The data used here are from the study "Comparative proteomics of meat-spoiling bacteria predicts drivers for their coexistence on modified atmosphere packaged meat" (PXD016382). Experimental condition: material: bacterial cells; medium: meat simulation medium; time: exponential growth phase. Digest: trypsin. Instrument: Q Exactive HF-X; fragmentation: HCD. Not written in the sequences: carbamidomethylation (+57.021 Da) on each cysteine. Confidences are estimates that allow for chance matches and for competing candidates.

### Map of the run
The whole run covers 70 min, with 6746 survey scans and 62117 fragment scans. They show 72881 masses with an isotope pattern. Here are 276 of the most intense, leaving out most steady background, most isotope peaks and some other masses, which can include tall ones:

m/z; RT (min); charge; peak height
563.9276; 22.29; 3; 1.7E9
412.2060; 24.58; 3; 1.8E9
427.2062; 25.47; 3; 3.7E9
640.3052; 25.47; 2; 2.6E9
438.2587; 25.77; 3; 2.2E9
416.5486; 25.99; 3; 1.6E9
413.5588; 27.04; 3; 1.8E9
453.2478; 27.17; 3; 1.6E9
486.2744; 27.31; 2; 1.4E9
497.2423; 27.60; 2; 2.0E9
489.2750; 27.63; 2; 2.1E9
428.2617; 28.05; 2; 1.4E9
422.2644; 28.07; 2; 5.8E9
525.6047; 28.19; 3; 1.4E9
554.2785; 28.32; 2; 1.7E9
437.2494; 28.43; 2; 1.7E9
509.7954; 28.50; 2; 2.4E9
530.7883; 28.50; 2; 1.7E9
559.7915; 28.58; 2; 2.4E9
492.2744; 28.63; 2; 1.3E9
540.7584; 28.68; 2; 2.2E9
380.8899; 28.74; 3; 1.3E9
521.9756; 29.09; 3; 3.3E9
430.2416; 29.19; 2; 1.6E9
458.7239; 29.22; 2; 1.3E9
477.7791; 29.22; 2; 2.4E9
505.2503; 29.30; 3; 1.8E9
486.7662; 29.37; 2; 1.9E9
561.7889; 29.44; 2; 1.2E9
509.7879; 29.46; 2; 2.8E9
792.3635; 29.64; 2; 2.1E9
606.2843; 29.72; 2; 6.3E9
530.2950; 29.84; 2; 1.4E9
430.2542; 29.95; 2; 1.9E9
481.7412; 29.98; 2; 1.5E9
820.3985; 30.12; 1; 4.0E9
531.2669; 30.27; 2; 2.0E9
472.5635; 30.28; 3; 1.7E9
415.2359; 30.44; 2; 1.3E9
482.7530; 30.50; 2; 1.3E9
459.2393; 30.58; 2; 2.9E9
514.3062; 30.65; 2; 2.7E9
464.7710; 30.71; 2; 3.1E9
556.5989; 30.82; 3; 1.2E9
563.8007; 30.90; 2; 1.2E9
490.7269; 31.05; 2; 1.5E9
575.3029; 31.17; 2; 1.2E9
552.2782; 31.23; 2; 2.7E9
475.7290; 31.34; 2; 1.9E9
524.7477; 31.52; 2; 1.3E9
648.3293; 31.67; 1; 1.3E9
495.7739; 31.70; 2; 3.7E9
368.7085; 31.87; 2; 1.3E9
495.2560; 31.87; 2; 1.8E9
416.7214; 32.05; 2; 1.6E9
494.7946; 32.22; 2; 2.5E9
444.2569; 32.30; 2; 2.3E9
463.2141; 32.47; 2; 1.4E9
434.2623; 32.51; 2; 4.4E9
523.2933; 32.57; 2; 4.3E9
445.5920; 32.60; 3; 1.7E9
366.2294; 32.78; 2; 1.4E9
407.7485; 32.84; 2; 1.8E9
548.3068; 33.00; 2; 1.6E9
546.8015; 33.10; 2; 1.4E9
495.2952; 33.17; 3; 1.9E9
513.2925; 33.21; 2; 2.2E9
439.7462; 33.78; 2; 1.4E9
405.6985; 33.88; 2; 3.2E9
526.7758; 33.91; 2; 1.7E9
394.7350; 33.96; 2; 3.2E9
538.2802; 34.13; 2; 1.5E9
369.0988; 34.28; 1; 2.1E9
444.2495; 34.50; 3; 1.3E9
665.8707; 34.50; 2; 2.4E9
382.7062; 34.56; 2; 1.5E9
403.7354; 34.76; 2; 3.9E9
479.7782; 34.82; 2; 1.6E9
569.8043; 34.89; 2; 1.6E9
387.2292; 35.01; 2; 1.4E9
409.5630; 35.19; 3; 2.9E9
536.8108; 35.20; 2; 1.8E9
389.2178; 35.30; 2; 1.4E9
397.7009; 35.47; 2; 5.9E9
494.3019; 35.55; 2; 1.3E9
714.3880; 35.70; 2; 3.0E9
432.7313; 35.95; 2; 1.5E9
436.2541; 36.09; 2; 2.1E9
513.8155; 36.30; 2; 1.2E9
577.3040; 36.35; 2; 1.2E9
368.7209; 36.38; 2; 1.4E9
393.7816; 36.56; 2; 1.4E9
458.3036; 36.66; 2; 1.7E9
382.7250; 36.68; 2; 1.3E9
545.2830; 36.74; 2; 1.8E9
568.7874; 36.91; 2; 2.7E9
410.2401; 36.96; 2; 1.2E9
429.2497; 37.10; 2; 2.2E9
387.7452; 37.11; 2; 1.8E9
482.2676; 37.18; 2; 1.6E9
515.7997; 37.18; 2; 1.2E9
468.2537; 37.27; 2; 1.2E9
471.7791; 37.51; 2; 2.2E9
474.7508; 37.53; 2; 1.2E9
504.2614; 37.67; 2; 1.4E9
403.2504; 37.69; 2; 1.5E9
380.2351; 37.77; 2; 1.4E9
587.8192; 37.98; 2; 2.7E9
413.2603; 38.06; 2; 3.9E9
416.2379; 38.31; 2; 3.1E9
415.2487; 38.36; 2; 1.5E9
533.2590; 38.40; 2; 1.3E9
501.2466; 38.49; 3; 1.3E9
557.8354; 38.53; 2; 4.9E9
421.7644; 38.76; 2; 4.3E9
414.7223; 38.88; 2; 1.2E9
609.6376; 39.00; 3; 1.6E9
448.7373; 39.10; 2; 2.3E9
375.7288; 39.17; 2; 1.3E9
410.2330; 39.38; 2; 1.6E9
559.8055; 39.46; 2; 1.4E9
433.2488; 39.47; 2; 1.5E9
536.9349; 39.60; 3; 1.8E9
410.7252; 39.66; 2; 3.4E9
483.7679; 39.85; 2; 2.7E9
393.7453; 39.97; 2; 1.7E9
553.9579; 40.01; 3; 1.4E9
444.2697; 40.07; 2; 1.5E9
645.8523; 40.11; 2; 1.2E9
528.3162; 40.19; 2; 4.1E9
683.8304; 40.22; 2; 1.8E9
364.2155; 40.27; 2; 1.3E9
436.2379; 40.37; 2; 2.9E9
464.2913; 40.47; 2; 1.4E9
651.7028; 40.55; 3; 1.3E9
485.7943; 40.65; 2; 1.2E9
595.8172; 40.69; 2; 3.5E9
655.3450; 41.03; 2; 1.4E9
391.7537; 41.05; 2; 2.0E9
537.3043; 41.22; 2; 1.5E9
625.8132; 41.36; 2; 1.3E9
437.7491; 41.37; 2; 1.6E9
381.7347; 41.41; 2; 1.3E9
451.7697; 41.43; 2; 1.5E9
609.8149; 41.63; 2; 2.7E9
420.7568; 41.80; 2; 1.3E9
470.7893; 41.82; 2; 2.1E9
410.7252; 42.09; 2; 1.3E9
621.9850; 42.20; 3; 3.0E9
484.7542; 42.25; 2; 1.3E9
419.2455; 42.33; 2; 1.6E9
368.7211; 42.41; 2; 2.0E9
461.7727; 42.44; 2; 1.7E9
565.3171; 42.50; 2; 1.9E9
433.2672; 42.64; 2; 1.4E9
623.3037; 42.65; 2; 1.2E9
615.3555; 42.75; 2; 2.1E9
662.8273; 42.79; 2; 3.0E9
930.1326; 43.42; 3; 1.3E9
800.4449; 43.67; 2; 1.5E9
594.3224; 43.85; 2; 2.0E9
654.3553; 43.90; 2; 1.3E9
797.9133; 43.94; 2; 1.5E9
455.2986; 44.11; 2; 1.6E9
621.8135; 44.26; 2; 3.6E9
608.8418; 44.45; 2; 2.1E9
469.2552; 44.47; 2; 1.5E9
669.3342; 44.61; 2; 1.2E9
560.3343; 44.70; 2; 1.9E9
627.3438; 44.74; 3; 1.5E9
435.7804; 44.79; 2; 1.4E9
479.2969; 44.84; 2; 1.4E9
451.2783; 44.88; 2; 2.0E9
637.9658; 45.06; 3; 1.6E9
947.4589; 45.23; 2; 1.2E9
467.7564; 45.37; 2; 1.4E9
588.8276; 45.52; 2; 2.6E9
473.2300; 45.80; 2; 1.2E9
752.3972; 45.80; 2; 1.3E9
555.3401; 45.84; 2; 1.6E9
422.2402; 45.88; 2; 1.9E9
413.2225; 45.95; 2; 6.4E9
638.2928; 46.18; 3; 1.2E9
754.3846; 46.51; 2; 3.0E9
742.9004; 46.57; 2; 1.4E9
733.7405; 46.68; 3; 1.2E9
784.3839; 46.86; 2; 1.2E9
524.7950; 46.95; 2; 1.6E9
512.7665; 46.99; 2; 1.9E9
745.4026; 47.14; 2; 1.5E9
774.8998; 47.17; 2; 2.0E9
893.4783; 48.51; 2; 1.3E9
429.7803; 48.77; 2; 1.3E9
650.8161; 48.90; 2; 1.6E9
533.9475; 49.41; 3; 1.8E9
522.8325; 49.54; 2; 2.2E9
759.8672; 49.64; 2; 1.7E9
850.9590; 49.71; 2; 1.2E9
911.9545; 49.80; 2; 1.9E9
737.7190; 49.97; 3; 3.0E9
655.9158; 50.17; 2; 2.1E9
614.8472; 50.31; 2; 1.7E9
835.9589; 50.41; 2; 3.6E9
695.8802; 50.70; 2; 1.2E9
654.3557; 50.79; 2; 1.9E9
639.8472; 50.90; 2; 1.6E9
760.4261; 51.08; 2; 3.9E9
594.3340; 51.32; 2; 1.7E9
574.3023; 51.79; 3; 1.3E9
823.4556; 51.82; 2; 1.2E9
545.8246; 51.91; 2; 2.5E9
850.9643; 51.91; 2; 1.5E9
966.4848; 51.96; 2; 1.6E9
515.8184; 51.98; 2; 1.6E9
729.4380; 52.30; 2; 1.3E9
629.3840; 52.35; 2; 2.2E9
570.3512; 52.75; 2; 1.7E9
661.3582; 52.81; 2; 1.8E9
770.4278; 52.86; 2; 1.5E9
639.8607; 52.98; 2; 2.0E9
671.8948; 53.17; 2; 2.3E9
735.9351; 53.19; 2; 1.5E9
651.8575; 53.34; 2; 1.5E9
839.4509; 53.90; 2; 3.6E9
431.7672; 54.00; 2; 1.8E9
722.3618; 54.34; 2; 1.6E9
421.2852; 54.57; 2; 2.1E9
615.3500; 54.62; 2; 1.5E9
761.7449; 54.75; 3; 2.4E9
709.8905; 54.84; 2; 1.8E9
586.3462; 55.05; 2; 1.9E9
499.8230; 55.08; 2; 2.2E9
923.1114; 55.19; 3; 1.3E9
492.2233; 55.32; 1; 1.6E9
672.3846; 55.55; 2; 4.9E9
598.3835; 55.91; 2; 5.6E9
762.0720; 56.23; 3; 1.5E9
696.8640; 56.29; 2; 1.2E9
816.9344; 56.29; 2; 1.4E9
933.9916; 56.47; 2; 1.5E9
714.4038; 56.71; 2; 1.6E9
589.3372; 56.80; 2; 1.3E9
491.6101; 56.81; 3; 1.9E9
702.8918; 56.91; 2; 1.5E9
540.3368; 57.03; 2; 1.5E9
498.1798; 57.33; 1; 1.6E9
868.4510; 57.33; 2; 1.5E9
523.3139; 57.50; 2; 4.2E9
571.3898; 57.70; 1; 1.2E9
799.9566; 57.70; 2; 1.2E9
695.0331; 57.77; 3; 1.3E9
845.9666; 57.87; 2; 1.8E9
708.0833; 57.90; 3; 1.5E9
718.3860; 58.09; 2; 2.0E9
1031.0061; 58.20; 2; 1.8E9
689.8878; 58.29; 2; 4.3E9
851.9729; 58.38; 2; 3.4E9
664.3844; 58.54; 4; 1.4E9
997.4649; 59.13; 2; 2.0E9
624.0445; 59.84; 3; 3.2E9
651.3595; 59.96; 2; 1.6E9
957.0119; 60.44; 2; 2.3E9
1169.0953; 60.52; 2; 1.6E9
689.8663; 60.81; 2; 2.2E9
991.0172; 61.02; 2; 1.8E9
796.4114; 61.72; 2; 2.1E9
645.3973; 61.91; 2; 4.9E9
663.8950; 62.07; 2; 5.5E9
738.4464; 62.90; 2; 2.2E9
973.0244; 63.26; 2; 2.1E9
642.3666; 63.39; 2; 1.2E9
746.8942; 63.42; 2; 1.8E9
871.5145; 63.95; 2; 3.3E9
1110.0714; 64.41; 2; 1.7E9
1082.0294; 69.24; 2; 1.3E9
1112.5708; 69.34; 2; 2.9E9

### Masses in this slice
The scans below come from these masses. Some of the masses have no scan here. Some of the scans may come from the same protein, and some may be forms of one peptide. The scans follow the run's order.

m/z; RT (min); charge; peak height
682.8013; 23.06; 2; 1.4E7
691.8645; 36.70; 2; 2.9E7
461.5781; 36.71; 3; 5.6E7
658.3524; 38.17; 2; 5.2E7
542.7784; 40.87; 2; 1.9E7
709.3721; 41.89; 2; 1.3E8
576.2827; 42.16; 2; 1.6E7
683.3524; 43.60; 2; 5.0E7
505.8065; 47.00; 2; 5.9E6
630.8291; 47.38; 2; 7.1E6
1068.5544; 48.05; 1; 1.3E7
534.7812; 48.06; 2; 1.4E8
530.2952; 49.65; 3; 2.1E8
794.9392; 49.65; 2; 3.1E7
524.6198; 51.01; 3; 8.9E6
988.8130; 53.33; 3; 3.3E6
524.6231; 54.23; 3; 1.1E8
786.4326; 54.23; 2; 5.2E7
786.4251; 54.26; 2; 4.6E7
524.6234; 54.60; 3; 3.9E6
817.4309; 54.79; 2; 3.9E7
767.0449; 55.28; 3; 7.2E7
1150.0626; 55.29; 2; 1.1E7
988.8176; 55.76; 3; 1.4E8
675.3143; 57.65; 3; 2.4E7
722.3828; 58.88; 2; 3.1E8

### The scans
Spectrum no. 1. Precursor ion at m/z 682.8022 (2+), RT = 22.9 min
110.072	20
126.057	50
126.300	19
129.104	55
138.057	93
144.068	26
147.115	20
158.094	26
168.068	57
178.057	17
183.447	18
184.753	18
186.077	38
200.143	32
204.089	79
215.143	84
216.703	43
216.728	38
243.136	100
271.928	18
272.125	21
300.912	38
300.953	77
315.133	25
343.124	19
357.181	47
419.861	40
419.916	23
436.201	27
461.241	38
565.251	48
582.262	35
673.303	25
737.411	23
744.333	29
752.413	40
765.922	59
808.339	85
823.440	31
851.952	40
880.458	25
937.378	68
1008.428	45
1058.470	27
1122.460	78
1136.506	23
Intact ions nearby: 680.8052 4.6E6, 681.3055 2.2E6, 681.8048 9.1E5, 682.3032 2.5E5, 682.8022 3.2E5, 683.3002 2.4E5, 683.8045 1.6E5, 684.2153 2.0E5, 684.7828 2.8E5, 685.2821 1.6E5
Proposed sequence: IENAENEEM[+15.9949]NR
Confidence: 99%
Source protein: Glutamine--fructose-6-phosphate aminotransferase [isomerizing] (glmS, A0A5F0MH84)
Fragment matches: 158.09: y1-17 | 215.14: a2 | 243.14: b2 | 315.13: internal-ENA | 357.18: b3 | 436.20: y3 | 565.25: y4 | 744.33: y6-64 | 808.34: y6 | 937.38: y7 | 1122.46: y9

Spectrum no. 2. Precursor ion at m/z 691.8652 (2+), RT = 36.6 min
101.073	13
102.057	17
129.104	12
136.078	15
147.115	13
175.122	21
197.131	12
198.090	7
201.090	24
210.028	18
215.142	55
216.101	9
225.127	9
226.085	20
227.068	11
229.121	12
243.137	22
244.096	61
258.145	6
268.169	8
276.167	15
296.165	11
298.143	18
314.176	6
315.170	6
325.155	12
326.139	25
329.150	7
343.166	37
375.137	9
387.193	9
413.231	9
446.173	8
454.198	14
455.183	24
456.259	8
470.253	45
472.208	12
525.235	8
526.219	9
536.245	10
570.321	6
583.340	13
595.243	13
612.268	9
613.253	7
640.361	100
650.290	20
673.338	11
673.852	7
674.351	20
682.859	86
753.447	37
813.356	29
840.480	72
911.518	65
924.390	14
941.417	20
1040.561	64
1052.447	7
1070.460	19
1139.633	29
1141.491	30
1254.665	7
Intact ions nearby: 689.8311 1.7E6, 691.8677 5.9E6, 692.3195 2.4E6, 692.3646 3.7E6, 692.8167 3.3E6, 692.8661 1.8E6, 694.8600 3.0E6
Proposed sequence: QDVEASIGIGHTR
Confidence: 99%
Source protein: Glutamine--fructose-6-phosphate aminotransferase [isomerizing] (glmS, A0A5F0MH84)
Fragment matches: 101.07: a1 | 102.06: immonium E | 175.12: y1 | 201.09: internal-EA | 216.10: a2 | 226.09: b2-18 | 227.07: b2-17 | 229.12: internal-VE | 244.10: b2 | 276.17: y2 | 315.17: a3 | 325.16: b3-18 | 326.14: b3-17 | 343.17: b3 | 387.19: internal-VEAS | 413.23: y3 | 454.20: b4-18 | 455.18: b4-17 | 456.26: y9^2 | 470.25: y4 | 472.21: b4 | 525.24: b5-18 | 526.22: b5-17 | 570.32: y11^2 | 583.34: y5 | 612.27: b6-18 | 613.25: b6-17 | 640.36: y6 | 682.86: precursor-18^2 | 753.45: y7 | 840.48: y8 | 911.52: y9 | 1040.56: y10 | 1139.63: y11 | 1254.67: y12
Another precursor seems to contribute: ELAEQYNMEEK (2+), giving 147.12: y1 | 243.14: b2 | 314.18: b3 | 536.25: y4 | 650.29: y5 | 813.36: y6 | 941.42: y7 | 1070.46: y8 | 1141.49: y9

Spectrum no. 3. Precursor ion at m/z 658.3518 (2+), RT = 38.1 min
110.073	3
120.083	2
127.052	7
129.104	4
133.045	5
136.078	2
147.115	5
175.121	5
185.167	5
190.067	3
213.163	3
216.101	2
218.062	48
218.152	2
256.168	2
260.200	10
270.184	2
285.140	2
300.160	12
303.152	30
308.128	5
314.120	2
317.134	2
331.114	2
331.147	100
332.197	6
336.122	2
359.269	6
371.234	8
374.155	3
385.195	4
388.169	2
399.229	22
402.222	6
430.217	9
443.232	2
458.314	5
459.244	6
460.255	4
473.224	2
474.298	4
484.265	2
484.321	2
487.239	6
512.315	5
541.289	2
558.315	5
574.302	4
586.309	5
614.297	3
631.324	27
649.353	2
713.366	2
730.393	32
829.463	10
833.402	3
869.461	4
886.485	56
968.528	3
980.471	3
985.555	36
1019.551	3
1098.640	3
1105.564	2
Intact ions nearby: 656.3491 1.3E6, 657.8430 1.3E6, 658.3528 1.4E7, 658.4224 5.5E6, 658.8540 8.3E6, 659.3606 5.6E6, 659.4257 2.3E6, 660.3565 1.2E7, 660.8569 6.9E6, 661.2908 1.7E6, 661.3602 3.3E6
Proposed sequence: CGIVGVVGNQNAK
Confidence: 99%
Source protein: Glutamine--fructose-6-phosphate aminotransferase [isomerizing] (glmS, A0A5F0MH84)
Fragment matches: 129.10: y1-18 | 133.05: a1 | 147.12: y1 | 185.17: internal-IV-28 | 190.07: a2 | 213.16: internal-IV | 218.06: b2 | 218.15: y2 | 256.17: internal-VGV | 270.18: internal-GIV | 303.15: a3 | 331.15: b3 | 332.20: y3 | 402.22: a4 | 430.22: b4 | 443.23: y4-17 | 459.24: a5 | 460.26: y4 | 487.24: b5 | 558.32: a6 | 574.30: y5 | 586.31: b6 | 614.30: y6-17 | 631.32: y6 | 713.37: y7-17 | 730.39: y7 | 829.46: y8 | 869.46: y9-17 | 886.49: y9 | 968.53: y10-17 | 985.56: y10 | 1098.64: y11

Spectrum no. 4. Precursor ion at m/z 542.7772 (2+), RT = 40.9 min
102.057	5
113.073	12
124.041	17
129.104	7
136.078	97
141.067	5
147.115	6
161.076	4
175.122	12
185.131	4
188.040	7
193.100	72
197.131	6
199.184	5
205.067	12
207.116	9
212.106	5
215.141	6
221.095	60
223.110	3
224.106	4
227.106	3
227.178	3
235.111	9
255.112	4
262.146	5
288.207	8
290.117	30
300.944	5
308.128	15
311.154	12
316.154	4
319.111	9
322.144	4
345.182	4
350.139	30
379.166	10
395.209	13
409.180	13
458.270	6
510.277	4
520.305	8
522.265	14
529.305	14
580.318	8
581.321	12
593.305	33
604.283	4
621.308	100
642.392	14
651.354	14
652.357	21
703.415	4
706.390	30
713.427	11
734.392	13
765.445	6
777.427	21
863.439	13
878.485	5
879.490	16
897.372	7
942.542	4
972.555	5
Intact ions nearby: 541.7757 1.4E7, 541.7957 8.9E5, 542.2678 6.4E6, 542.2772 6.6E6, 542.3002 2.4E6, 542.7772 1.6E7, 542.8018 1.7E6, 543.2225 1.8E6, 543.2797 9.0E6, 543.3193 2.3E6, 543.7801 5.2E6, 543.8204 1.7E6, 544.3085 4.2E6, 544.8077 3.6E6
Proposed sequence: GSYALALM[+15.9949]DK
Confidence: 99%
Source protein: Glutamine--fructose-6-phosphate aminotransferase [isomerizing] (glmS, A0A5F0MH84)
Fragment matches: 129.10: y1-18 | 136.08: immonium Y | 147.12: y1 | 262.15: y2 | 290.12: b3-18 | 308.13: b3 | 322.14: internal-SYA | 345.18: y6-17^2 | 379.17: b4 | 409.18: y3 | 458.27: y4-64 | 522.27: y4 | 529.31: y5-64 | 593.31: y5 | 642.39: y6-64 | 706.39: y6 | 713.43: y7-64 | 777.43: y7
Another precursor seems to contribute: GM[+15.9949]NLAYELR (2+), giving 175.12: y1 | 205.07: b2 | 288.21: y2 | 319.11: b3 | 580.32: y4 | 651.35: y5 | 878.49: y7

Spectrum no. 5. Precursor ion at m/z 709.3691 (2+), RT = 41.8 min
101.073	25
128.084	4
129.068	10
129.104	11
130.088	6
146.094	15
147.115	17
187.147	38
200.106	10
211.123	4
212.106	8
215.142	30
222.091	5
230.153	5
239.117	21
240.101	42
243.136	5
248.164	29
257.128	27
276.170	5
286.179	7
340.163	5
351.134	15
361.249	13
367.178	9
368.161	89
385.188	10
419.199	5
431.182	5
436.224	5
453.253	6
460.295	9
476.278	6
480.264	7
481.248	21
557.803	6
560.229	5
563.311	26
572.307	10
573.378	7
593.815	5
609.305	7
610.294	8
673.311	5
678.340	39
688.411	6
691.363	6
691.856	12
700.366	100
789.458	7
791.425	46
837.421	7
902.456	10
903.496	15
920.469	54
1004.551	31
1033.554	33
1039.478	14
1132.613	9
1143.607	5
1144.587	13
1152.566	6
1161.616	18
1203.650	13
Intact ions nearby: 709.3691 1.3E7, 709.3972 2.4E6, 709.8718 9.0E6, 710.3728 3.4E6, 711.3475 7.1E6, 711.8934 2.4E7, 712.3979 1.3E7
Proposed sequence: QQQLEIDSDITK
Confidence: 99%
Source protein: Glutamine--fructose-6-phosphate aminotransferase [isomerizing] (glmS, A0A5F0MH84)
Fragment matches: 101.07: a1 | 129.10: y1-18 | 130.09: y1-17 | 147.12: y1 | 230.15: y2-18 | 239.12: b2-18 | 240.10: b2-17 | 243.14: internal-LE | 248.16: y2 | 257.13: b2 | 361.25: y3 | 367.18: b3-18 | 368.16: b3-17 | 385.19: b3 | 431.18: internal-IDSD | 476.28: y4 | 480.26: b4-18 | 481.25: b4-17 | 563.31: y5 | 572.31: y10-18^2 | 609.31: b5-18 | 610.29: b5-17 | 678.34: y6 | 700.37: precursor-18^2 | 791.43: y7 | 837.42: b7-18 | 902.46: y8-18 | 920.47: y8 | 1033.55: y9 | 1039.48: b9-18 | 1143.61: y10-18 | 1144.59: y10-17 | 1152.57: b10-18 | 1161.62: y10
Another precursor seems to contribute: TLAQTNTDIALTR (2+), giving 215.14: b2 | 276.17: y2 | 286.18: b3 | 460.30: y4 | 573.38: y5 | 688.41: y6 | 789.46: y7 | 903.50: y8 | 1004.55: y9 | 1132.61: y10 | 1203.65: y11

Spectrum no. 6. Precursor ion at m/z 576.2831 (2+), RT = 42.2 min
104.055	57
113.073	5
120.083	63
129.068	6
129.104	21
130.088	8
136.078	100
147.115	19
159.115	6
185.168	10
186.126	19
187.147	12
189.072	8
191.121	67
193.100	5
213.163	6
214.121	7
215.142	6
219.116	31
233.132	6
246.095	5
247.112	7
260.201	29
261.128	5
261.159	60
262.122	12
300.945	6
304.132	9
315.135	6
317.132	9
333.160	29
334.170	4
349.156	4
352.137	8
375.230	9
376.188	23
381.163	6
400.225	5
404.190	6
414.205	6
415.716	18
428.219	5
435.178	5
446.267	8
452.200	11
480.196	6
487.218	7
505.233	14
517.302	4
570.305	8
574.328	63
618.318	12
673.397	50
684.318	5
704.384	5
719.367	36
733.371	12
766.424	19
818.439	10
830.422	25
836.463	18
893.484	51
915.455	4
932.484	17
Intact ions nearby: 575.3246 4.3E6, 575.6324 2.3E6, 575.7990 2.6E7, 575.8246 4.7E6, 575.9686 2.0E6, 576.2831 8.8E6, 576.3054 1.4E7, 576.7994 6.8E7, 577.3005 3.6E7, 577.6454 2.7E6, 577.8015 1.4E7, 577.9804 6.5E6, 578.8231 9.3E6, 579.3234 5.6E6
Proposed sequence: GTYPYYM[+15.9949]LK
Confidence: 99%
Source protein: Glutamine--fructose-6-phosphate aminotransferase [isomerizing] (glmS, A0A5F0MH84)
Fragment matches: 104.06: immonium M | 129.10: y1-18 | 130.09: y1-17 | 136.08: immonium Y | 147.12: y1 | 260.20: y2 | 304.13: b3-18 | 415.72: y6^2 | 570.31: y4 | 684.32: internal-PYYM[+15.9949]L | 733.37: y5 | 766.42: y6-64 | 830.42: y6
Another precursor seems to contribute: AGMGYVGAADLK (2+), giving 129.07: b2 | 317.13: b4 | 375.23: y3 | 446.27: y4 | 480.20: b5 | 517.30: y5 | 574.33: y6 | 673.40: y7 | 836.46: y8 | 893.48: y9

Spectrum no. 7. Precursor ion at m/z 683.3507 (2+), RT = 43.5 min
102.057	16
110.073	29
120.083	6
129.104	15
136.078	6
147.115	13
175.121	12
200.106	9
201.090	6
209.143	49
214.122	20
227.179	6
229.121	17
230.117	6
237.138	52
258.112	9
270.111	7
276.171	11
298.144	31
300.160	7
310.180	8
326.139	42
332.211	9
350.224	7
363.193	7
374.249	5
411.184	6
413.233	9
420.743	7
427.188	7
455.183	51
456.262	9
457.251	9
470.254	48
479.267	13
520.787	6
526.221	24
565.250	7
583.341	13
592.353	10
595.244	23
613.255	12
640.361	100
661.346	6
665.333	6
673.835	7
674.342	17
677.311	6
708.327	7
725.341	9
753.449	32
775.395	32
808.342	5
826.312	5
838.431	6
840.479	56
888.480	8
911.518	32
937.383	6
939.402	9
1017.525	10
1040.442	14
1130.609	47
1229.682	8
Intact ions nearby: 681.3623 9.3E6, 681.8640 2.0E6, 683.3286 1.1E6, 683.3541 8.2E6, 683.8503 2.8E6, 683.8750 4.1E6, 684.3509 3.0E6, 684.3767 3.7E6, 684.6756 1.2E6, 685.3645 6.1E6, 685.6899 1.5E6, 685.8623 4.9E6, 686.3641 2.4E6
Against scan 2, the neutral mass is about 17.03 Da lighter. Recurring here: that scan's y3, y4, y5, y6, y7, y8, y9 and y9^2. Shifted by that mass: that scan's b3 to 326.14, b4 to 455.18.
Proposed sequence: [-17.0265]-QDVEASIGIGHTR
Confidence: 99%
Source protein: Glutamine--fructose-6-phosphate aminotransferase [isomerizing] (glmS, A0A5F0MH84)
Fragment matches: 102.06: immonium E | 110.07: immonium H | 175.12: y1 | 201.09: internal-EA | 229.12: internal-VE | 276.17: y2 | 298.14: a3 | 300.16: internal-VEA | 326.14: b3 | 413.23: y3 | 420.74: y8^2 | 427.19: a4 | 455.18: b4 | 456.26: y9^2 | 470.25: y4 | 520.79: y10^2 | 526.22: b5 | 583.34: y5 | 595.24: b6-18 | 613.26: b6 | 640.36: y6 | 674.34: precursor-18^2 | 708.33: b7-18 | 753.45: y7 | 840.48: y8 | 911.52: y9
Another precursor seems to contribute: HVIEIPLSDSEK (2+), giving 147.12: y1 | 237.14: b2 | 350.22: b3 | 363.19: y3 | 479.27: b4 | 565.25: y5 | 592.35: b5 | 775.40: y7 | 888.48: y8 | 1017.53: y9 | 1130.61: y10 | 1229.68: y11

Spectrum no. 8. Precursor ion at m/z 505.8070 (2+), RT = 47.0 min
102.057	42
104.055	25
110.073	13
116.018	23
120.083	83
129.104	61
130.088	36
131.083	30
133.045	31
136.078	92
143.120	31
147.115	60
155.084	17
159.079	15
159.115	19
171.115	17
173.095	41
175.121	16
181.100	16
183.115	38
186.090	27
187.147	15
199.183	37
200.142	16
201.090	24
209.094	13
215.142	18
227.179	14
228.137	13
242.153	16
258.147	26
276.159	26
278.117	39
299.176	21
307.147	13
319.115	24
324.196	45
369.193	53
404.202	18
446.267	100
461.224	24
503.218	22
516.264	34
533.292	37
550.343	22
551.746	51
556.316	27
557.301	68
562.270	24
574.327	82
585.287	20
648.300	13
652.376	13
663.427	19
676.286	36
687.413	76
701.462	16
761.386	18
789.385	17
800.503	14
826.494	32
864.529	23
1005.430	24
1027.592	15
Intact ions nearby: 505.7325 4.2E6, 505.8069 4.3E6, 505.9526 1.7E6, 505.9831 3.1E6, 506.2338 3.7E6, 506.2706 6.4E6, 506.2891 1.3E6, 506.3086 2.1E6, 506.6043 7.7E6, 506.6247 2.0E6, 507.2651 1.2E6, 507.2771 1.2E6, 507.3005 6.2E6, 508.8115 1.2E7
Proposed sequence: [-18.0106]-EVLLQGLEK
Confidence: 75%
Source protein: Glutamine--fructose-6-phosphate aminotransferase [isomerizing] (glmS, A0A5F0MH84), if the peptide is right
Fragment matches: 102.06: immonium E | 129.10: y1-18 | 130.09: y1-17 | 147.12: y1 | 183.12: a2 | 258.15: y2-18 | 276.16: y2 | 299.18: internal-LQG | 324.20: b3 | 446.27: y4 | 556.32: y5-18 | 557.30: y5-17 | 574.33: y5 | 687.41: y6 | 800.50: y7

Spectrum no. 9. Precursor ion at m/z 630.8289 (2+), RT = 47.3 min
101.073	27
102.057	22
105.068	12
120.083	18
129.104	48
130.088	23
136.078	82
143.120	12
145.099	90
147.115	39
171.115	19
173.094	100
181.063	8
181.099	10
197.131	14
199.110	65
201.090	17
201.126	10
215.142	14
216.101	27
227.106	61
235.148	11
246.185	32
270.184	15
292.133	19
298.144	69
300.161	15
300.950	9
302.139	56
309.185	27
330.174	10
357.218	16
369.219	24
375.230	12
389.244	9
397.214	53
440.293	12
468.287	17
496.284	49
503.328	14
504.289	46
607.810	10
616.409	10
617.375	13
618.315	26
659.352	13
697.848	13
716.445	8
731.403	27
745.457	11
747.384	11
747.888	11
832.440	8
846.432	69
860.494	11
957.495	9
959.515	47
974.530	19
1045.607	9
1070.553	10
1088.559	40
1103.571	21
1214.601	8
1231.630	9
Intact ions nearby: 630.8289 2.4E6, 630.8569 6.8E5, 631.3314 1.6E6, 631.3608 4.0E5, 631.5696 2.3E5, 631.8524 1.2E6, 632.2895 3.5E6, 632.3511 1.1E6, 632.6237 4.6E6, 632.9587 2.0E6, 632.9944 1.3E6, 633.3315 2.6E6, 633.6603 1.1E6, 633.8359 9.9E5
Proposed sequence: TAEIDLNDLEK
Confidence: 99%
Source protein: Glutamine--fructose-6-phosphate aminotransferase [isomerizing] (glmS, A0A5F0MH84)
Fragment matches: 102.06: immonium E | 129.10: y1-18 | 130.09: y1-17 | 145.10: a2 | 147.12: y1 | 173.09: b2 | 302.14: b3 | 389.24: y3 | 397.21: b4-18 | 618.32: y5 | 731.40: y6 | 846.43: y7 | 959.52: y8 | 1070.55: y9-18 | 1088.56: y9

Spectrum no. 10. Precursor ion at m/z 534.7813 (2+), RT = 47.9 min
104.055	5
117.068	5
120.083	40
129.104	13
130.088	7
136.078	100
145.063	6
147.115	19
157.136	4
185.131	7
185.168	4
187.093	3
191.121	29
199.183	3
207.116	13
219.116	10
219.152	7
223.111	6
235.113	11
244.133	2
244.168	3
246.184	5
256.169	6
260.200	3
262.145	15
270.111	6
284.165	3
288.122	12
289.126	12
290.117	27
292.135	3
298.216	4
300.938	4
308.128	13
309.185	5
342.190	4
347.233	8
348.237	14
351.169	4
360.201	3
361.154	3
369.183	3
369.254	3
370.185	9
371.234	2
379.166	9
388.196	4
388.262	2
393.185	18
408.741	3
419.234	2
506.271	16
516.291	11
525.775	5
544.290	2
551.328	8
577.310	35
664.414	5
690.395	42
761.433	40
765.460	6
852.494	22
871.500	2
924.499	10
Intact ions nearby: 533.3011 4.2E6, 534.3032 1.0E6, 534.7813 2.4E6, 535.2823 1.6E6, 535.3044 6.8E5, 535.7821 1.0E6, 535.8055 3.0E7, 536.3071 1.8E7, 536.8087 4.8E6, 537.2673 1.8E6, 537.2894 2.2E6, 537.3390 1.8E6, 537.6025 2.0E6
Compared with scan 4, this peptide measures about 15.99 Da lighter. Recurring here: scan 4's b3, b4, y1 and y2. Shifted by that mass: scan 4's y3 to 393.19, y4 to 506.27, y5 to 577.31, y6 to 690.40, y7 to 761.43.
Proposed sequence: GSYALALMDK
Confidence: 99%
Source protein: Glutamine--fructose-6-phosphate aminotransferase [isomerizing] (glmS, A0A5F0MH84)
Fragment matches: 104.06: immonium M | 117.07: a2 | 129.10: y1-18 | 130.09: y1-17 | 136.08: immonium Y | 145.06: b2 | 147.12: y1 | 157.14: internal-AL-28 | 185.13: internal-AL | 207.12: internal-YA-28 | 235.11: internal-YA | 244.13: y2-18 | 256.17: internal-ALA | 262.15: y2 | 290.12: b3-18 | 298.22: internal-LAL | 308.13: b3 | 351.17: a4 | 361.15: b4-18 | 369.25: internal-ALAL | 379.17: b4 | 393.19: y3 | 419.23: internal-YALA | 506.27: y4 | 525.78: precursor-18^2 | 577.31: y5 | 690.40: y6 | 761.43: y7 | 924.50: y8

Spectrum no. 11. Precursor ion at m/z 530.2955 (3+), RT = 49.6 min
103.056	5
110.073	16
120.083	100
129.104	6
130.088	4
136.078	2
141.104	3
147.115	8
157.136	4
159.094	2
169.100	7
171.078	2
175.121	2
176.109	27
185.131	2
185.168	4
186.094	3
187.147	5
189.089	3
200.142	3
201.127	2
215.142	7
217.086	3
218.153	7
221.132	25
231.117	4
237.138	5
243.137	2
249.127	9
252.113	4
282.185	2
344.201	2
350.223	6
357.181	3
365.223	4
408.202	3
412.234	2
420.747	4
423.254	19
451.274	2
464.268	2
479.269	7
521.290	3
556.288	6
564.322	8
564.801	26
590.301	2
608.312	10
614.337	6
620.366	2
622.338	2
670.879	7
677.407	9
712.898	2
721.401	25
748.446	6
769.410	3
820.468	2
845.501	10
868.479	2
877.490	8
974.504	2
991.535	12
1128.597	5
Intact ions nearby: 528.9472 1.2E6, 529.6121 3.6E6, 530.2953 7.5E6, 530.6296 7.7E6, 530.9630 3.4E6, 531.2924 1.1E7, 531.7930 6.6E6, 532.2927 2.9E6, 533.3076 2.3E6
Proposed sequence: FTLVHNGVIENFAK
Confidence: 99%
Source protein: Glutamine--fructose-6-phosphate aminotransferase [isomerizing] (glmS, A0A5F0MH84)
Fragment matches: 110.07: immonium H | 120.08: immonium F | 129.10: y1-18 | 130.09: y1-17 | 147.12: y1 | 187.15: internal-TL-28 | 200.14: y2-18 | 201.13: y2-17 | 215.14: internal-TL | 218.15: y2 | 221.13: a2 | 231.12: b2-18 | 237.14: internal-VH | 243.14: internal-IE | 249.13: b2 | 252.11: internal-HN | 344.20: b3-18 | 350.22: internal-LVH | 357.18: internal-IEN | 365.22: y3 | 408.20: internal-VHNG | 451.27: internal-TLVH | 464.27: internal-LVHN | 479.27: y4 | 556.29: y10-17^2 | 564.80: y10^2 | 590.30: y5-18 | 608.31: y5 | 614.34: y11^2 | 670.88: y12^2 | 721.40: y6 | 769.41: b7 | 820.47: y7 | 868.48: b8 | 877.49: y8 | 974.50: y9-17 | 991.54: y9 | 1128.60: y10
Another precursor seems to contribute: TDPAIFLER (2+), giving 175.12: y1 | 217.09: b2 | 564.32: y4 | 677.41: y5 | 748.45: y6 | 845.50: y7

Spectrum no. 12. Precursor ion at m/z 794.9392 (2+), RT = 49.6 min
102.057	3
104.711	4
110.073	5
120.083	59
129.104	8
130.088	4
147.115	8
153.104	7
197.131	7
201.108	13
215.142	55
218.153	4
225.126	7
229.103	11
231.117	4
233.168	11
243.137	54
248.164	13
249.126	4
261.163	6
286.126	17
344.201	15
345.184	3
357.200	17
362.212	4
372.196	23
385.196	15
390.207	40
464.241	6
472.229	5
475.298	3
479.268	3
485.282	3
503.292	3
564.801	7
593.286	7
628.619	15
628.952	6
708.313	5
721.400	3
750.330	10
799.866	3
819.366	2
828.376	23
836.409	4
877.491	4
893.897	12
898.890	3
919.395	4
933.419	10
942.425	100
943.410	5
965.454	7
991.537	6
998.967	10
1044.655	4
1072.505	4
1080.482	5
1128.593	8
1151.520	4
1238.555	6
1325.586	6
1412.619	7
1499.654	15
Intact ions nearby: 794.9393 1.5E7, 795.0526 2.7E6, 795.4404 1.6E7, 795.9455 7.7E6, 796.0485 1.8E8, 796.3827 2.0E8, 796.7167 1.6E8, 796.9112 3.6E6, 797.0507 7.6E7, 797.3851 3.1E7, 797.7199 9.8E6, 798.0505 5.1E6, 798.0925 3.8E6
Same neutral mass as scan 11, in a different charge state and at about the same time. The peaks in common include scan 11's y1, y2, y4, y6, y8, y9, y10 and y10^2.
Proposed sequence: FTLVHNGVIENFAK
Confidence: 99%
Source protein: Glutamine--fructose-6-phosphate aminotransferase [isomerizing] (glmS, A0A5F0MH84)
Fragment matches: 102.06: immonium E | 110.07: immonium H | 120.08: immonium F | 129.10: y1-18 | 130.09: y1-17 | 147.12: y1 | 218.15: y2 | 231.12: b2-18 | 249.13: b2 | 344.20: b3-18 | 362.21: b3 | 479.27: y4 | 564.80: y10^2 | 721.40: y6 | 877.49: y8 | 991.54: y9 | 1128.59: y10

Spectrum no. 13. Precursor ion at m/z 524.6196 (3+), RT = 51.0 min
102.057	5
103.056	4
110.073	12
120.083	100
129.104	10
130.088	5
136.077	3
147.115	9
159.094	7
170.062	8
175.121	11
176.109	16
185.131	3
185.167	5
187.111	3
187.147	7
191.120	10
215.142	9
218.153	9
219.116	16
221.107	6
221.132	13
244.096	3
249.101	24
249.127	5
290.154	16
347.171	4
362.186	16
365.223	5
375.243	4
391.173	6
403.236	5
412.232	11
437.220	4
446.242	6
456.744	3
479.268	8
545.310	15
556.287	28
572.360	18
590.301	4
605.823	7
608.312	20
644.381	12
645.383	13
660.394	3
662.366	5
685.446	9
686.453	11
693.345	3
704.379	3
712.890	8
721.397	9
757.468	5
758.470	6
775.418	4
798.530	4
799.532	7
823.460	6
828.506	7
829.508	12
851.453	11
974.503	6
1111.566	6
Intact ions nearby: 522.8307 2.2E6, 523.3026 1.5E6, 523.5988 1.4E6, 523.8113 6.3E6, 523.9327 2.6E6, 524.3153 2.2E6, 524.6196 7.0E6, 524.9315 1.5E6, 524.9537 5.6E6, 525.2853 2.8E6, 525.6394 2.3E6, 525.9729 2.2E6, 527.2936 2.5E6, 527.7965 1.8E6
Relative to scan 12, this peptide measures about 17.03 Da lighter. Recurring here: scan 12's b2, y1, y2, y4 and y6. Moved by the same mass, divided by the ion's charge: scan 12's y9 to 974.50, y10 to 1111.57, y10^2 to 556.29.
Proposed sequence: FTLVHN[-17.0265]GVIENFAK
Confidence: 70%
Source protein: Glutamine--fructose-6-phosphate aminotransferase [isomerizing] (glmS, A0A5F0MH84), if the peptide is right
Fragment matches: 102.06: immonium E | 110.07: immonium H | 120.08: immonium F | 129.10: y1-18 | 130.09: y1-17 | 147.12: y1 | 187.15: internal-TL-28 | 191.12: internal-FA-28 | 215.14: internal-TL | 218.15: y2 | 219.12: internal-FA | 221.13: a2 | 244.10: internal-EN | 249.13: b2 | 365.22: y3 | 479.27: y4 | 556.29: y10^2 | 590.30: y5-18 | 605.82: y11^2 | 608.31: y5 | 662.37: y12^2 | 704.38: y13-17^2 | 712.89: y13^2 | 721.40: y6 | 823.46: a8 | 851.45: b8 | 974.50: y9 | 1111.57: y10

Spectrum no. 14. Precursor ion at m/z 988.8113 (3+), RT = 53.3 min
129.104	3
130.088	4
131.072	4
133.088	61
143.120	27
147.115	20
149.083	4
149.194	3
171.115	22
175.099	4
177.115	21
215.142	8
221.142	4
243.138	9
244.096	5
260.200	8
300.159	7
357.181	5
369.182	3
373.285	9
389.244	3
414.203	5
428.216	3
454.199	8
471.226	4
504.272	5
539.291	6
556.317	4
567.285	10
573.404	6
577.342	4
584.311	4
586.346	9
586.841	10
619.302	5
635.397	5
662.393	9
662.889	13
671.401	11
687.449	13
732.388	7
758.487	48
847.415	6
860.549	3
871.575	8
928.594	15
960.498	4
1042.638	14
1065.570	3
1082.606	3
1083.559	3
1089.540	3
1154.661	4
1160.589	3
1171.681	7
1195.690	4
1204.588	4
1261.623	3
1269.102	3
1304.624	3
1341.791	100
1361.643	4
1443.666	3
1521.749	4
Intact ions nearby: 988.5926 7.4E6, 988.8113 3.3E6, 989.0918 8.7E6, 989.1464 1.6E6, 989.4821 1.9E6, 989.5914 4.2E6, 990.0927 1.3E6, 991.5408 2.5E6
Proposed sequence: IENAENEEMNRLPYTAEIDLN[+0.9840]DLEK
Confidence: 98%
Source protein: Glutamine--fructose-6-phosphate aminotransferase [isomerizing] (glmS, A0A5F0MH84)
Fragment matches: 129.10: y1-18 | 130.09: y1-17 | 147.12: y1 | 215.14: a2 | 243.14: b2 | 357.18: b3 | 389.24: y3 | 428.22: b4 | 504.27: y4 | 619.30: y5 | 732.39: y6 | 847.42: y7 | 960.50: y8 | 1089.54: y9 | 1160.59: y10 | 1204.59: y20^2 | 1261.62: y11 | 1269.10: y21^2 | 1304.62: y22^2 | 1361.64: y23^2 | 1443.67: b12 | 1521.75: y13

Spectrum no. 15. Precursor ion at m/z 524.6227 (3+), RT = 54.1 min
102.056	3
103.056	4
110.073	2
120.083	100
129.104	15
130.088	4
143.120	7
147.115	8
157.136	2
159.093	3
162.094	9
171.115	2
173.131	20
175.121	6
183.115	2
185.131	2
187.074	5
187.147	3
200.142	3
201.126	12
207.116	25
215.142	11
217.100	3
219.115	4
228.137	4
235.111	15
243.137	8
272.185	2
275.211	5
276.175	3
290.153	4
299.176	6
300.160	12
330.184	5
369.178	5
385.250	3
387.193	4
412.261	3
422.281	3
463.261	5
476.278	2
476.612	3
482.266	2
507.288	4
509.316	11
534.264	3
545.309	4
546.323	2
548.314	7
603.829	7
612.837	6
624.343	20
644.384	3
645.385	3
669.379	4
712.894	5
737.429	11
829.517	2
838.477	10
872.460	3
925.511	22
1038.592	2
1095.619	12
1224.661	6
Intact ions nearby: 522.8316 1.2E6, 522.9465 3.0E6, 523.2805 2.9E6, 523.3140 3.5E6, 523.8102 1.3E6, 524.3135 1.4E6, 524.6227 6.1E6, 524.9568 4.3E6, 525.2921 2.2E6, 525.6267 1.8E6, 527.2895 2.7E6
Proposed sequence: FSLEGLSTIDSFKK
Confidence: 99%
Source protein: Glutamine--fructose-6-phosphate aminotransferase [isomerizing] (glmS, A0A5F0MH84)
Fragment matches: 102.06: immonium E | 120.08: immonium F | 129.10: y1-18 | 130.09: y1-17 | 143.12: internal-GL-28 | 147.12: y1 | 171.12: internal-GL | 173.13: internal-SL-28 | 183.12: internal-SL-18 | 187.07: internal-EG | 187.15: internal-TI-28 | 201.13: internal-SL | 207.12: a2 | 215.14: internal-TI | 217.10: b2-18 | 235.11: b2 | 243.14: internal-LE | 275.21: y2 | 276.18: internal-FK | 300.16: internal-LEG | 330.18: b3-18 | 387.19: internal-SLEG | 422.28: y3 | 463.26: y8^2 | 509.32: y4 | 534.26: b5 | 548.31: y10^2 | 603.83: y11-18^2 | 612.84: y11^2 | 624.34: y5 | 669.38: y12^2 | 712.89: y13^2 | 737.43: y6 | 838.48: y7 | 925.51: y8 | 1038.59: y9 | 1095.62: y10 | 1224.66: y11

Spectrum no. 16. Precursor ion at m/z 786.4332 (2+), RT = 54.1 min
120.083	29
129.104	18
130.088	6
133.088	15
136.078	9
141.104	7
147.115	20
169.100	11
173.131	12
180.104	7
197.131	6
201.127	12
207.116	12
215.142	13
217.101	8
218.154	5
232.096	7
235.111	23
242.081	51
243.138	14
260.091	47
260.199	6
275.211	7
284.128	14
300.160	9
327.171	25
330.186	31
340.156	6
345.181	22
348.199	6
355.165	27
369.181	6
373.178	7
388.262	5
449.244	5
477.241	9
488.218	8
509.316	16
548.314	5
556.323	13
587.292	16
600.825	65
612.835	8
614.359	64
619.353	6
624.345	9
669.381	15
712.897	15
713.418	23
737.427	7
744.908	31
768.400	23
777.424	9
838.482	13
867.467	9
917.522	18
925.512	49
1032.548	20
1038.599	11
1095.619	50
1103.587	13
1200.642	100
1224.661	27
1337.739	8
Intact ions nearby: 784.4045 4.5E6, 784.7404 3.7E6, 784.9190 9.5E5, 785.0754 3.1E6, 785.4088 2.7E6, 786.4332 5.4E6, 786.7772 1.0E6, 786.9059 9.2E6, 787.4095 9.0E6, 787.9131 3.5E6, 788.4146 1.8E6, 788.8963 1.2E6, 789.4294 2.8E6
Same neutral mass as scan 15, in a different charge state and at about the same time. Shared peaks include that scan's y8, y9, y10, y10^2, y11, y11^2, y12^2 and y13^2.
Proposed sequence: FSLEGLSTIDSFKK
Confidence: 99%
Source protein: Glutamine--fructose-6-phosphate aminotransferase [isomerizing] (glmS, A0A5F0MH84)
Fragment matches: 120.08: immonium F | 129.10: y1-18 | 130.09: y1-17 | 147.12: y1 | 207.12: a2 | 217.10: b2-18 | 235.11: b2 | 275.21: y2 | 300.16: internal-LEG | 330.19: b3-18 | 348.20: b3 | 449.24: a4 | 477.24: b4 | 509.32: y4 | 548.31: y10^2 | 612.84: y11^2 | 624.35: y5 | 669.38: y12^2 | 712.90: y13^2 | 737.43: y6 | 777.42: precursor-18^2 | 838.48: y7 | 925.51: y8 | 1038.60: y9 | 1095.62: y10 | 1224.66: y11 | 1337.74: y12

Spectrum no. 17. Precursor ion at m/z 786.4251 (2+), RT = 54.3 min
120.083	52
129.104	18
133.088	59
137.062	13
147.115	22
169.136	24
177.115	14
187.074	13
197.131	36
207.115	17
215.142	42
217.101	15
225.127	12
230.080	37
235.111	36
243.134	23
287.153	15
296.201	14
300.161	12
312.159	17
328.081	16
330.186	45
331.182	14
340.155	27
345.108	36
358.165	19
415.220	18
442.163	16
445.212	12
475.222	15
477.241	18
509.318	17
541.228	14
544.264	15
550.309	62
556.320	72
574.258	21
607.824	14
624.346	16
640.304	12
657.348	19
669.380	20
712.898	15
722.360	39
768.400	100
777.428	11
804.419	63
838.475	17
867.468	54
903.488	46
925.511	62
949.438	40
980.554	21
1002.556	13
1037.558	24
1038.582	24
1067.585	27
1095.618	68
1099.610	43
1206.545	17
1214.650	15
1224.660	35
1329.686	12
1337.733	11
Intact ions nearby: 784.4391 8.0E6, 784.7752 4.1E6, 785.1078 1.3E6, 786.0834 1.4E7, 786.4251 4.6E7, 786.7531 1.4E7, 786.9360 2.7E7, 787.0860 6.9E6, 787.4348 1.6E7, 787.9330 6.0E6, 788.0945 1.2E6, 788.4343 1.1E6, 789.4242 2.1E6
The same neutral mass as scan 15, at another charge and at about the same time. Recurring here: scan 15's y5, y7, y8, y9, y10, y11, y12^2 and y13^2.
Proposed sequence: FSLEGLSTIDSFKK
Confidence: 90%
Source protein: Glutamine--fructose-6-phosphate aminotransferase [isomerizing] (glmS, A0A5F0MH84)
Fragment matches: 120.08: immonium F | 129.10: y1-18 | 147.12: y1 | 207.12: a2 | 217.10: b2-18 | 235.11: b2 | 300.16: internal-LEG | 330.19: b3-18 | 477.24: b4 | 509.32: y4 | 624.35: y5 | 669.38: y12^2 | 712.90: y13^2 | 777.43: precursor-18^2 | 838.48: y7 | 925.51: y8 | 1038.58: y9 | 1095.62: y10 | 1224.66: y11 | 1337.73: y12
Another precursor seems to contribute: EIDFSIVPDPNTPK (2+), giving 358.17: b3 | 556.32: y5 | 768.40: y7 | 804.42: b7 | 867.47: y8 | 980.55: y9 | 1067.59: y10 | 1214.65: y11 | 1329.69: y12

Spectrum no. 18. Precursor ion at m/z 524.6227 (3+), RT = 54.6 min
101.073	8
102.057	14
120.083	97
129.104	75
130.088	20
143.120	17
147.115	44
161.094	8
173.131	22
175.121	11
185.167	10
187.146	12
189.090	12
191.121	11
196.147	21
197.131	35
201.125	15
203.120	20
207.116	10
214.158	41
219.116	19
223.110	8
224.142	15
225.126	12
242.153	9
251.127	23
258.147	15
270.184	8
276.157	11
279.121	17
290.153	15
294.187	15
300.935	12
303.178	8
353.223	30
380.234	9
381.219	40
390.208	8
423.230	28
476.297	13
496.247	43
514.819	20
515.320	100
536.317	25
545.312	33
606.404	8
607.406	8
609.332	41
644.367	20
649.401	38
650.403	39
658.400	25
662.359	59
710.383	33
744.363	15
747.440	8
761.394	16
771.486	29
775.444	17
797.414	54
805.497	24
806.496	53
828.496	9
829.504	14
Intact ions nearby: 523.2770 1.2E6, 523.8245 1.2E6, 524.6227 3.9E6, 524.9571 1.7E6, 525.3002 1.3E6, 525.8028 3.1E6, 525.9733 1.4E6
Proposed sequence: KFSLEGLSTIDSFK
Confidence: 99%
Source protein: Glutamine--fructose-6-phosphate aminotransferase [isomerizing] (glmS, A0A5F0MH84)
Fragment matches: 102.06: immonium E | 120.08: immonium F | 129.10: y1-18 | 130.09: y1-17 | 147.12: y1 | 258.15: internal-GLS | 294.19: y2 | 381.22: y3 | 390.21: y7-18^2 | 423.23: b8-17^2 | 476.30: b4 | 496.25: y4 | 609.33: y5 | 662.36: b6 | 710.38: y6 | 775.44: b7 | 797.41: y7

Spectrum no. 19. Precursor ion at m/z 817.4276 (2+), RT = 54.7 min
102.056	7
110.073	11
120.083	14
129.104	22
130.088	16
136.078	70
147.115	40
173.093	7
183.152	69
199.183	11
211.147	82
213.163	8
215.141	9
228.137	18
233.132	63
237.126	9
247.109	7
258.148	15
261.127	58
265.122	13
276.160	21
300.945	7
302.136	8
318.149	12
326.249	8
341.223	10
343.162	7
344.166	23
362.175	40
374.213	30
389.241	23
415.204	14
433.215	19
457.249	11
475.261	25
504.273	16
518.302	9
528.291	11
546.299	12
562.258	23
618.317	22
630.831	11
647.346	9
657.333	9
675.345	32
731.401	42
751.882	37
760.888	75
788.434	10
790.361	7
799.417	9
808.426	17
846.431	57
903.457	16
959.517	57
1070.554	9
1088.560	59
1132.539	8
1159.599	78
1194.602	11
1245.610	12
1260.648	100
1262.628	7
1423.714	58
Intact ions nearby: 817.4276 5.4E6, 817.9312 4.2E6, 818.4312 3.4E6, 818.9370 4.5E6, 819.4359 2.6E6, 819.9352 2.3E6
Against scan 9, the neutral mass is about 373.20 Da heavier. Recurring here: scan 9's y1, y3, y5, y6, y7, y8 and y9. Moved by the same mass: that scan's b2 to 546.30 (b5 here), b3 to 675.35 (b6 here).
Proposed sequence: LPYTAEIDLNDLEK
Confidence: 99%
Source protein: Glutamine--fructose-6-phosphate aminotransferase [isomerizing] (glmS, A0A5F0MH84)
Fragment matches: 102.06: immonium E | 129.10: y1-18 | 130.09: y1-17 | 136.08: immonium Y | 147.12: y1 | 173.09: internal-TA | 183.15: a2 | 211.15: b2 | 228.14: internal-LN | 233.13: internal-PY-28 | 237.13: internal-YT-28 | 247.11: internal-YT-18 | 258.15: y2-18 | 261.13: internal-PY | 265.12: internal-YT | 276.16: y2 | 302.14: internal-TAE | 344.17: internal-PYT-18 | 362.18: internal-PYT | 374.21: b3 | 389.24: y3 | 415.20: y7-17^2 | 433.22: internal-PYTA | 457.25: b4-18 | 475.26: b4 | 504.27: y4 | 518.30: a5 | 528.29: b5-18 | 546.30: b5 | 562.26: internal-PYTAE | 618.32: y5 | 630.83: y11^2 | 647.35: a6 | 657.33: b6-18 | 675.35: b6 | 731.40: y6 | 751.88: y13-18^2 | 760.89: y13^2 | 788.43: b7 | 808.43: precursor-18^2 | 846.43: y7 | 903.46: b8 | 959.52: y8 | 1070.55: y9-18 | 1088.56: y9 | 1159.60: y10 | 1245.61: b11 | 1260.65: y11 | 1423.71: y12

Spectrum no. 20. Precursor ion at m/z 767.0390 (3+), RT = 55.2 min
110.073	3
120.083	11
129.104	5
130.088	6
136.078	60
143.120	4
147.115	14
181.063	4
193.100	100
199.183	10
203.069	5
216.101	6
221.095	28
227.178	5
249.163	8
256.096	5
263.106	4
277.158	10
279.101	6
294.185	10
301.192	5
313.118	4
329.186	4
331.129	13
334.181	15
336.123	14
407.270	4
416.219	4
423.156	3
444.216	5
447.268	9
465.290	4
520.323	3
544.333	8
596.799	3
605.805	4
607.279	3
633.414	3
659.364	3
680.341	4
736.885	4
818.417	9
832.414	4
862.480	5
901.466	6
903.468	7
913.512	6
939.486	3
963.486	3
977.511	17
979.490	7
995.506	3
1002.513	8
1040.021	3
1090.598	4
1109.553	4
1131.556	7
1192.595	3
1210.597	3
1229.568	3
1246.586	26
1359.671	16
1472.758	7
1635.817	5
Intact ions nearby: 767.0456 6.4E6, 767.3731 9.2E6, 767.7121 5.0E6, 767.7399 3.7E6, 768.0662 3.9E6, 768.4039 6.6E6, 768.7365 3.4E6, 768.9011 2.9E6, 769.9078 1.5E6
Proposed sequence: GYDSAGIYLIDETNQDHLFK
Confidence: 90%
Source protein: Glutamine--fructose-6-phosphate aminotransferase [isomerizing] (glmS, A0A5F0MH84)
Fragment matches: 110.07: immonium H | 120.08: immonium F | 129.10: y1-18 | 130.09: y1-17 | 136.08: immonium Y | 147.12: y1 | 193.10: a2 | 199.18: internal-LI-28 | 203.07: internal-DS | 216.10: internal-TN | 221.10: b2 | 227.18: internal-LI | 277.16: y2-17 | 279.10: internal-YD | 294.19: y2 | 329.19: internal-SAGI | 331.13: internal-DSAG | 334.18: internal-GIY | 336.12: b3 | 407.27: y3 | 423.16: b4 | 447.27: internal-GIYL | 544.33: y4 | 659.36: y5 | 680.34: y11^2 | 736.89: y12^2 | 818.42: y13^2 | 901.47: y7 | 903.47: y15^2 | 1002.51: y8 | 1040.02: y18^2 | 1131.56: y9 | 1229.57: y10-17 | 1246.59: y10 | 1359.67: y11 | 1472.76: y12 | 1635.82: y13

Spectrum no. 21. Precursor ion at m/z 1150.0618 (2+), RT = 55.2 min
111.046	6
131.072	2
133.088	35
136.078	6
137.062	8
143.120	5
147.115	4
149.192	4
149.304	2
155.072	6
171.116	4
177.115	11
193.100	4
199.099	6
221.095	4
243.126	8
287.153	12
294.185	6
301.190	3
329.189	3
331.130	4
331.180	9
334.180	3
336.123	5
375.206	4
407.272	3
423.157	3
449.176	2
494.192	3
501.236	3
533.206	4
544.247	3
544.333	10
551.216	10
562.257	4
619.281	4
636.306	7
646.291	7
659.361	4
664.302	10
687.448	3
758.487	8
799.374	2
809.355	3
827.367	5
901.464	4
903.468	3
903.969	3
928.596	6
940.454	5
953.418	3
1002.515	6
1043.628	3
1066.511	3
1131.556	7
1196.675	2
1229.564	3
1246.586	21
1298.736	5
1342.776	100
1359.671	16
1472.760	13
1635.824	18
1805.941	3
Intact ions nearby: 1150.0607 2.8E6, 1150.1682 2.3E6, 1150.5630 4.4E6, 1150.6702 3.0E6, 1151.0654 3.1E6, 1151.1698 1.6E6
Same neutral mass as scan 20, at another charge and at about the same time. Shared peaks include that scan's y7, y8, y9, y10, y11, y12, y13 and y15^2.
Proposed sequence: GYDSAGIYLIDETNQDHLFK
Confidence: 99%
Source protein: Glutamine--fructose-6-phosphate aminotransferase [isomerizing] (glmS, A0A5F0MH84)
Fragment matches: 136.08: immonium Y | 147.12: y1 | 193.10: a2 | 221.10: b2 | 294.19: y2 | 329.19: internal-SAGI | 331.13: internal-DSAG | 334.18: internal-GIY | 336.12: b3 | 407.27: y3 | 423.16: b4 | 494.19: b5 | 533.21: b6-18 | 544.33: y4 | 551.22: b6 | 636.31: a7 | 646.29: b7-18 | 659.36: y5 | 664.30: b7 | 799.37: a8 | 809.36: b8-18 | 827.37: b8 | 901.46: y7 | 903.47: y15^2 | 903.97: y15^2 iso1 | 940.45: b9 | 1002.52: y8 | 1131.56: y9 | 1229.56: y10-17 | 1246.59: y10 | 1359.67: y11 | 1472.76: y12 | 1635.82: y13 | 1805.94: y15

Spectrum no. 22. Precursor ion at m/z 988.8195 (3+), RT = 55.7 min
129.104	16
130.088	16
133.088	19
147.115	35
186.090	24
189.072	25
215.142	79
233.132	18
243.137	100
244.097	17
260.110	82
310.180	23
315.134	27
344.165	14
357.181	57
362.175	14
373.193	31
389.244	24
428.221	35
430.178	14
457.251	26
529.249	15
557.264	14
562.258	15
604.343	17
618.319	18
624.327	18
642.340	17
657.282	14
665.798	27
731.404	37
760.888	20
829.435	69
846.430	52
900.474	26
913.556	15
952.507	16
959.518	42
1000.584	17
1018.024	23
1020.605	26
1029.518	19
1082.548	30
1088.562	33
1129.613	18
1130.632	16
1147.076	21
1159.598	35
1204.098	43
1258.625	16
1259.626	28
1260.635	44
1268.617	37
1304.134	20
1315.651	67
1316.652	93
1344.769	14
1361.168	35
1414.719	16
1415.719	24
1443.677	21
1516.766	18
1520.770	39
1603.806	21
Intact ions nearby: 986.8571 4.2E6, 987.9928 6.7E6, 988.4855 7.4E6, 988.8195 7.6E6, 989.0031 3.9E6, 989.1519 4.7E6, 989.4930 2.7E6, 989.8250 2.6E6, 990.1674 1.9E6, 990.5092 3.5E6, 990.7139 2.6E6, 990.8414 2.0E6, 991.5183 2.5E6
Proposed sequence: IENAENEEMNRLPYTAEIDLNDLEK selected as M+1
Confidence: 99%
Source protein: Glutamine--fructose-6-phosphate aminotransferase [isomerizing] (glmS, A0A5F0MH84)
Fragment matches: 129.10: y1-18 | 130.09: y1-17 | 147.12: y1 | 186.09: internal-NA | 215.14: a2 | 243.14: b2 | 244.10: internal-EN | 315.13: internal-ENA | 344.17: internal-PYT-18 | 357.18: b3 | 362.18: internal-PYT | 389.24: y3 | 428.22: b4 | 557.26: b5 | 562.26: internal-PYTAE | 618.32: y5 | 657.28: b11-17^2 | 665.80: b11^2 | 731.40: y6 | 760.89: y13^2 | 846.43: y7 | 952.51: y16^2 | 959.52: y8 | 1018.02: y17^2 | 1082.55: y18^2 | 1088.56: y9 | 1147.08: y19^2 | 1159.60: y10 | 1204.10: y20^2 | 1268.62: y21^2 | 1304.13: y22^2 | 1361.17: y23^2 | 1443.68: b12 | 1520.77: y13

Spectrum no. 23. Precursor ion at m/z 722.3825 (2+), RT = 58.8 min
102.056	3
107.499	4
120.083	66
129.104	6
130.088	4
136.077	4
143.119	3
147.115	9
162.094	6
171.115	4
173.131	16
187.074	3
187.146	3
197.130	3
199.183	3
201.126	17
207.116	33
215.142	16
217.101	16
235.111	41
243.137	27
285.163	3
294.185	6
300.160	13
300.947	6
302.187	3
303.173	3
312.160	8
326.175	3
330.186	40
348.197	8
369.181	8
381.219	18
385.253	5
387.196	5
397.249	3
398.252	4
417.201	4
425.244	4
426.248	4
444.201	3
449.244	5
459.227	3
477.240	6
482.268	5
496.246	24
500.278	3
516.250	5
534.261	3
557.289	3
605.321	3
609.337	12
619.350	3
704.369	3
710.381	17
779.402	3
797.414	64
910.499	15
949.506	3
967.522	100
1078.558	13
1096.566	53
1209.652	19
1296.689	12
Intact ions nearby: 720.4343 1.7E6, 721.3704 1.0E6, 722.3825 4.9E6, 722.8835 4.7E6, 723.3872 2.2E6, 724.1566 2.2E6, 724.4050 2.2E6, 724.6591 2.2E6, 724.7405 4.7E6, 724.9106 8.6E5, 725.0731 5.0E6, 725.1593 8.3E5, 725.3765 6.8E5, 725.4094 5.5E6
Relative to scan 17, this peptide measures about 128.09 Da lighter. The peaks in common include that scan's b2, b4 and y1. Moved by the same mass: scan 17's y7 to 710.38 (y6 here), y8 to 797.41 (y7 here), y9 to 910.50 (y8 here), y10 to 967.52 (y9 here), y11 to 1096.57 (y10 here).
Proposed sequence: FSLEGLSTIDSFK
Confidence: 99%
Source protein: Glutamine--fructose-6-phosphate aminotransferase [isomerizing] (glmS, A0A5F0MH84)
Fragment matches: 102.06: immonium E | 120.08: immonium F | 129.10: y1-18 | 130.09: y1-17 | 143.12: internal-GL-28 | 147.12: y1 | 171.12: internal-GL | 173.13: internal-SL-28 | 187.07: internal-EG | 187.15: internal-TI-28 | 197.13: internal-TI-18 | 201.13: internal-SL | 207.12: a2 | 215.14: internal-TI | 217.10: b2-18 | 235.11: b2 | 243.14: internal-LE | 294.19: y2 | 300.16: internal-LEG | 330.19: b3-18 | 348.20: b3 | 381.22: y3 | 417.20: internal-STID | 449.24: a4 | 459.23: b4-18 | 477.24: b4 | 496.25: y4 | 516.25: b5-18 | 534.26: b5 | 609.34: y5 | 710.38: y6 | 779.40: y7-18 | 797.41: y7 | 910.50: y8 | 949.51: y9-18 | 967.52: y9 | 1078.56: y10-18 | 1096.57: y10 | 1209.65: y11 | 1296.69: y12

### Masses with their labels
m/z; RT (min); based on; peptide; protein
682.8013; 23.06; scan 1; IENAENEEM[+15.9949]NR; glmS
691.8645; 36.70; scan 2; QDVEASIGIGHTR; glmS
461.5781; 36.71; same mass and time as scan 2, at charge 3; QDVEASIGIGHTR; glmS
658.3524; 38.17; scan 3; CGIVGVVGNQNAK; glmS
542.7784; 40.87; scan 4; GSYALALM[+15.9949]DK; glmS
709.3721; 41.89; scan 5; QQQLEIDSDITK; glmS
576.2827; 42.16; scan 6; GTYPYYM[+15.9949]LK; glmS
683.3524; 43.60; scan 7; [-17.0265]-QDVEASIGIGHTR; glmS
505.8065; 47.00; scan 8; [-18.0106]-EVLLQGLEK (uncertain); glmS, if the peptide is right
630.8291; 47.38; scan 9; TAEIDLNDLEK; glmS
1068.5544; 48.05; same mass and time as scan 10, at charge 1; GSYALALMDK; glmS
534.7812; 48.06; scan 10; GSYALALMDK; glmS
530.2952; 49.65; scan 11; FTLVHNGVIENFAK; glmS
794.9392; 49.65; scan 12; FTLVHNGVIENFAK; glmS
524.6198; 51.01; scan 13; FTLVHN[-17.0265]GVIENFAK (uncertain); glmS, if the peptide is right
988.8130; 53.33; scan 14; IENAENEEMNRLPYTAEIDLN[+0.9840]DLEK; glmS
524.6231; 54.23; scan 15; FSLEGLSTIDSFKK; glmS
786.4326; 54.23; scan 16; FSLEGLSTIDSFKK; glmS
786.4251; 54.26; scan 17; FSLEGLSTIDSFKK; glmS
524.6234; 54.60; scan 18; KFSLEGLSTIDSFK; glmS
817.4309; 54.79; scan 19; LPYTAEIDLNDLEK; glmS
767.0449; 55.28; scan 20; GYDSAGIYLIDETNQDHLFK; glmS
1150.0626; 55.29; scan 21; GYDSAGIYLIDETNQDHLFK; glmS
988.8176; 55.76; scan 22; IENAENEEMNRLPYTAEIDLNDLEK selected as M+1; glmS
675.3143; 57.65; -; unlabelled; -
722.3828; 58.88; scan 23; FSLEGLSTIDSFK; glmS

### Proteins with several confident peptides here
- Scans 1, 2, 3, 4, 5, 6, 7, 9, 10, 11, 12, 14, 15, 16, 17, 18, 19, 20, 21, 22 and 23: 14 peptides of Glutamine--fructose-6-phosphate aminotransferase [isomerizing] (glmS, A0A5F0MH84). These scans cover residues 2-14, 28-47, 61-73, 95-108, 134-148, 155-164, 222-255 and 275-286 of its 601 residues. Scans 8 and 13 may belong here too.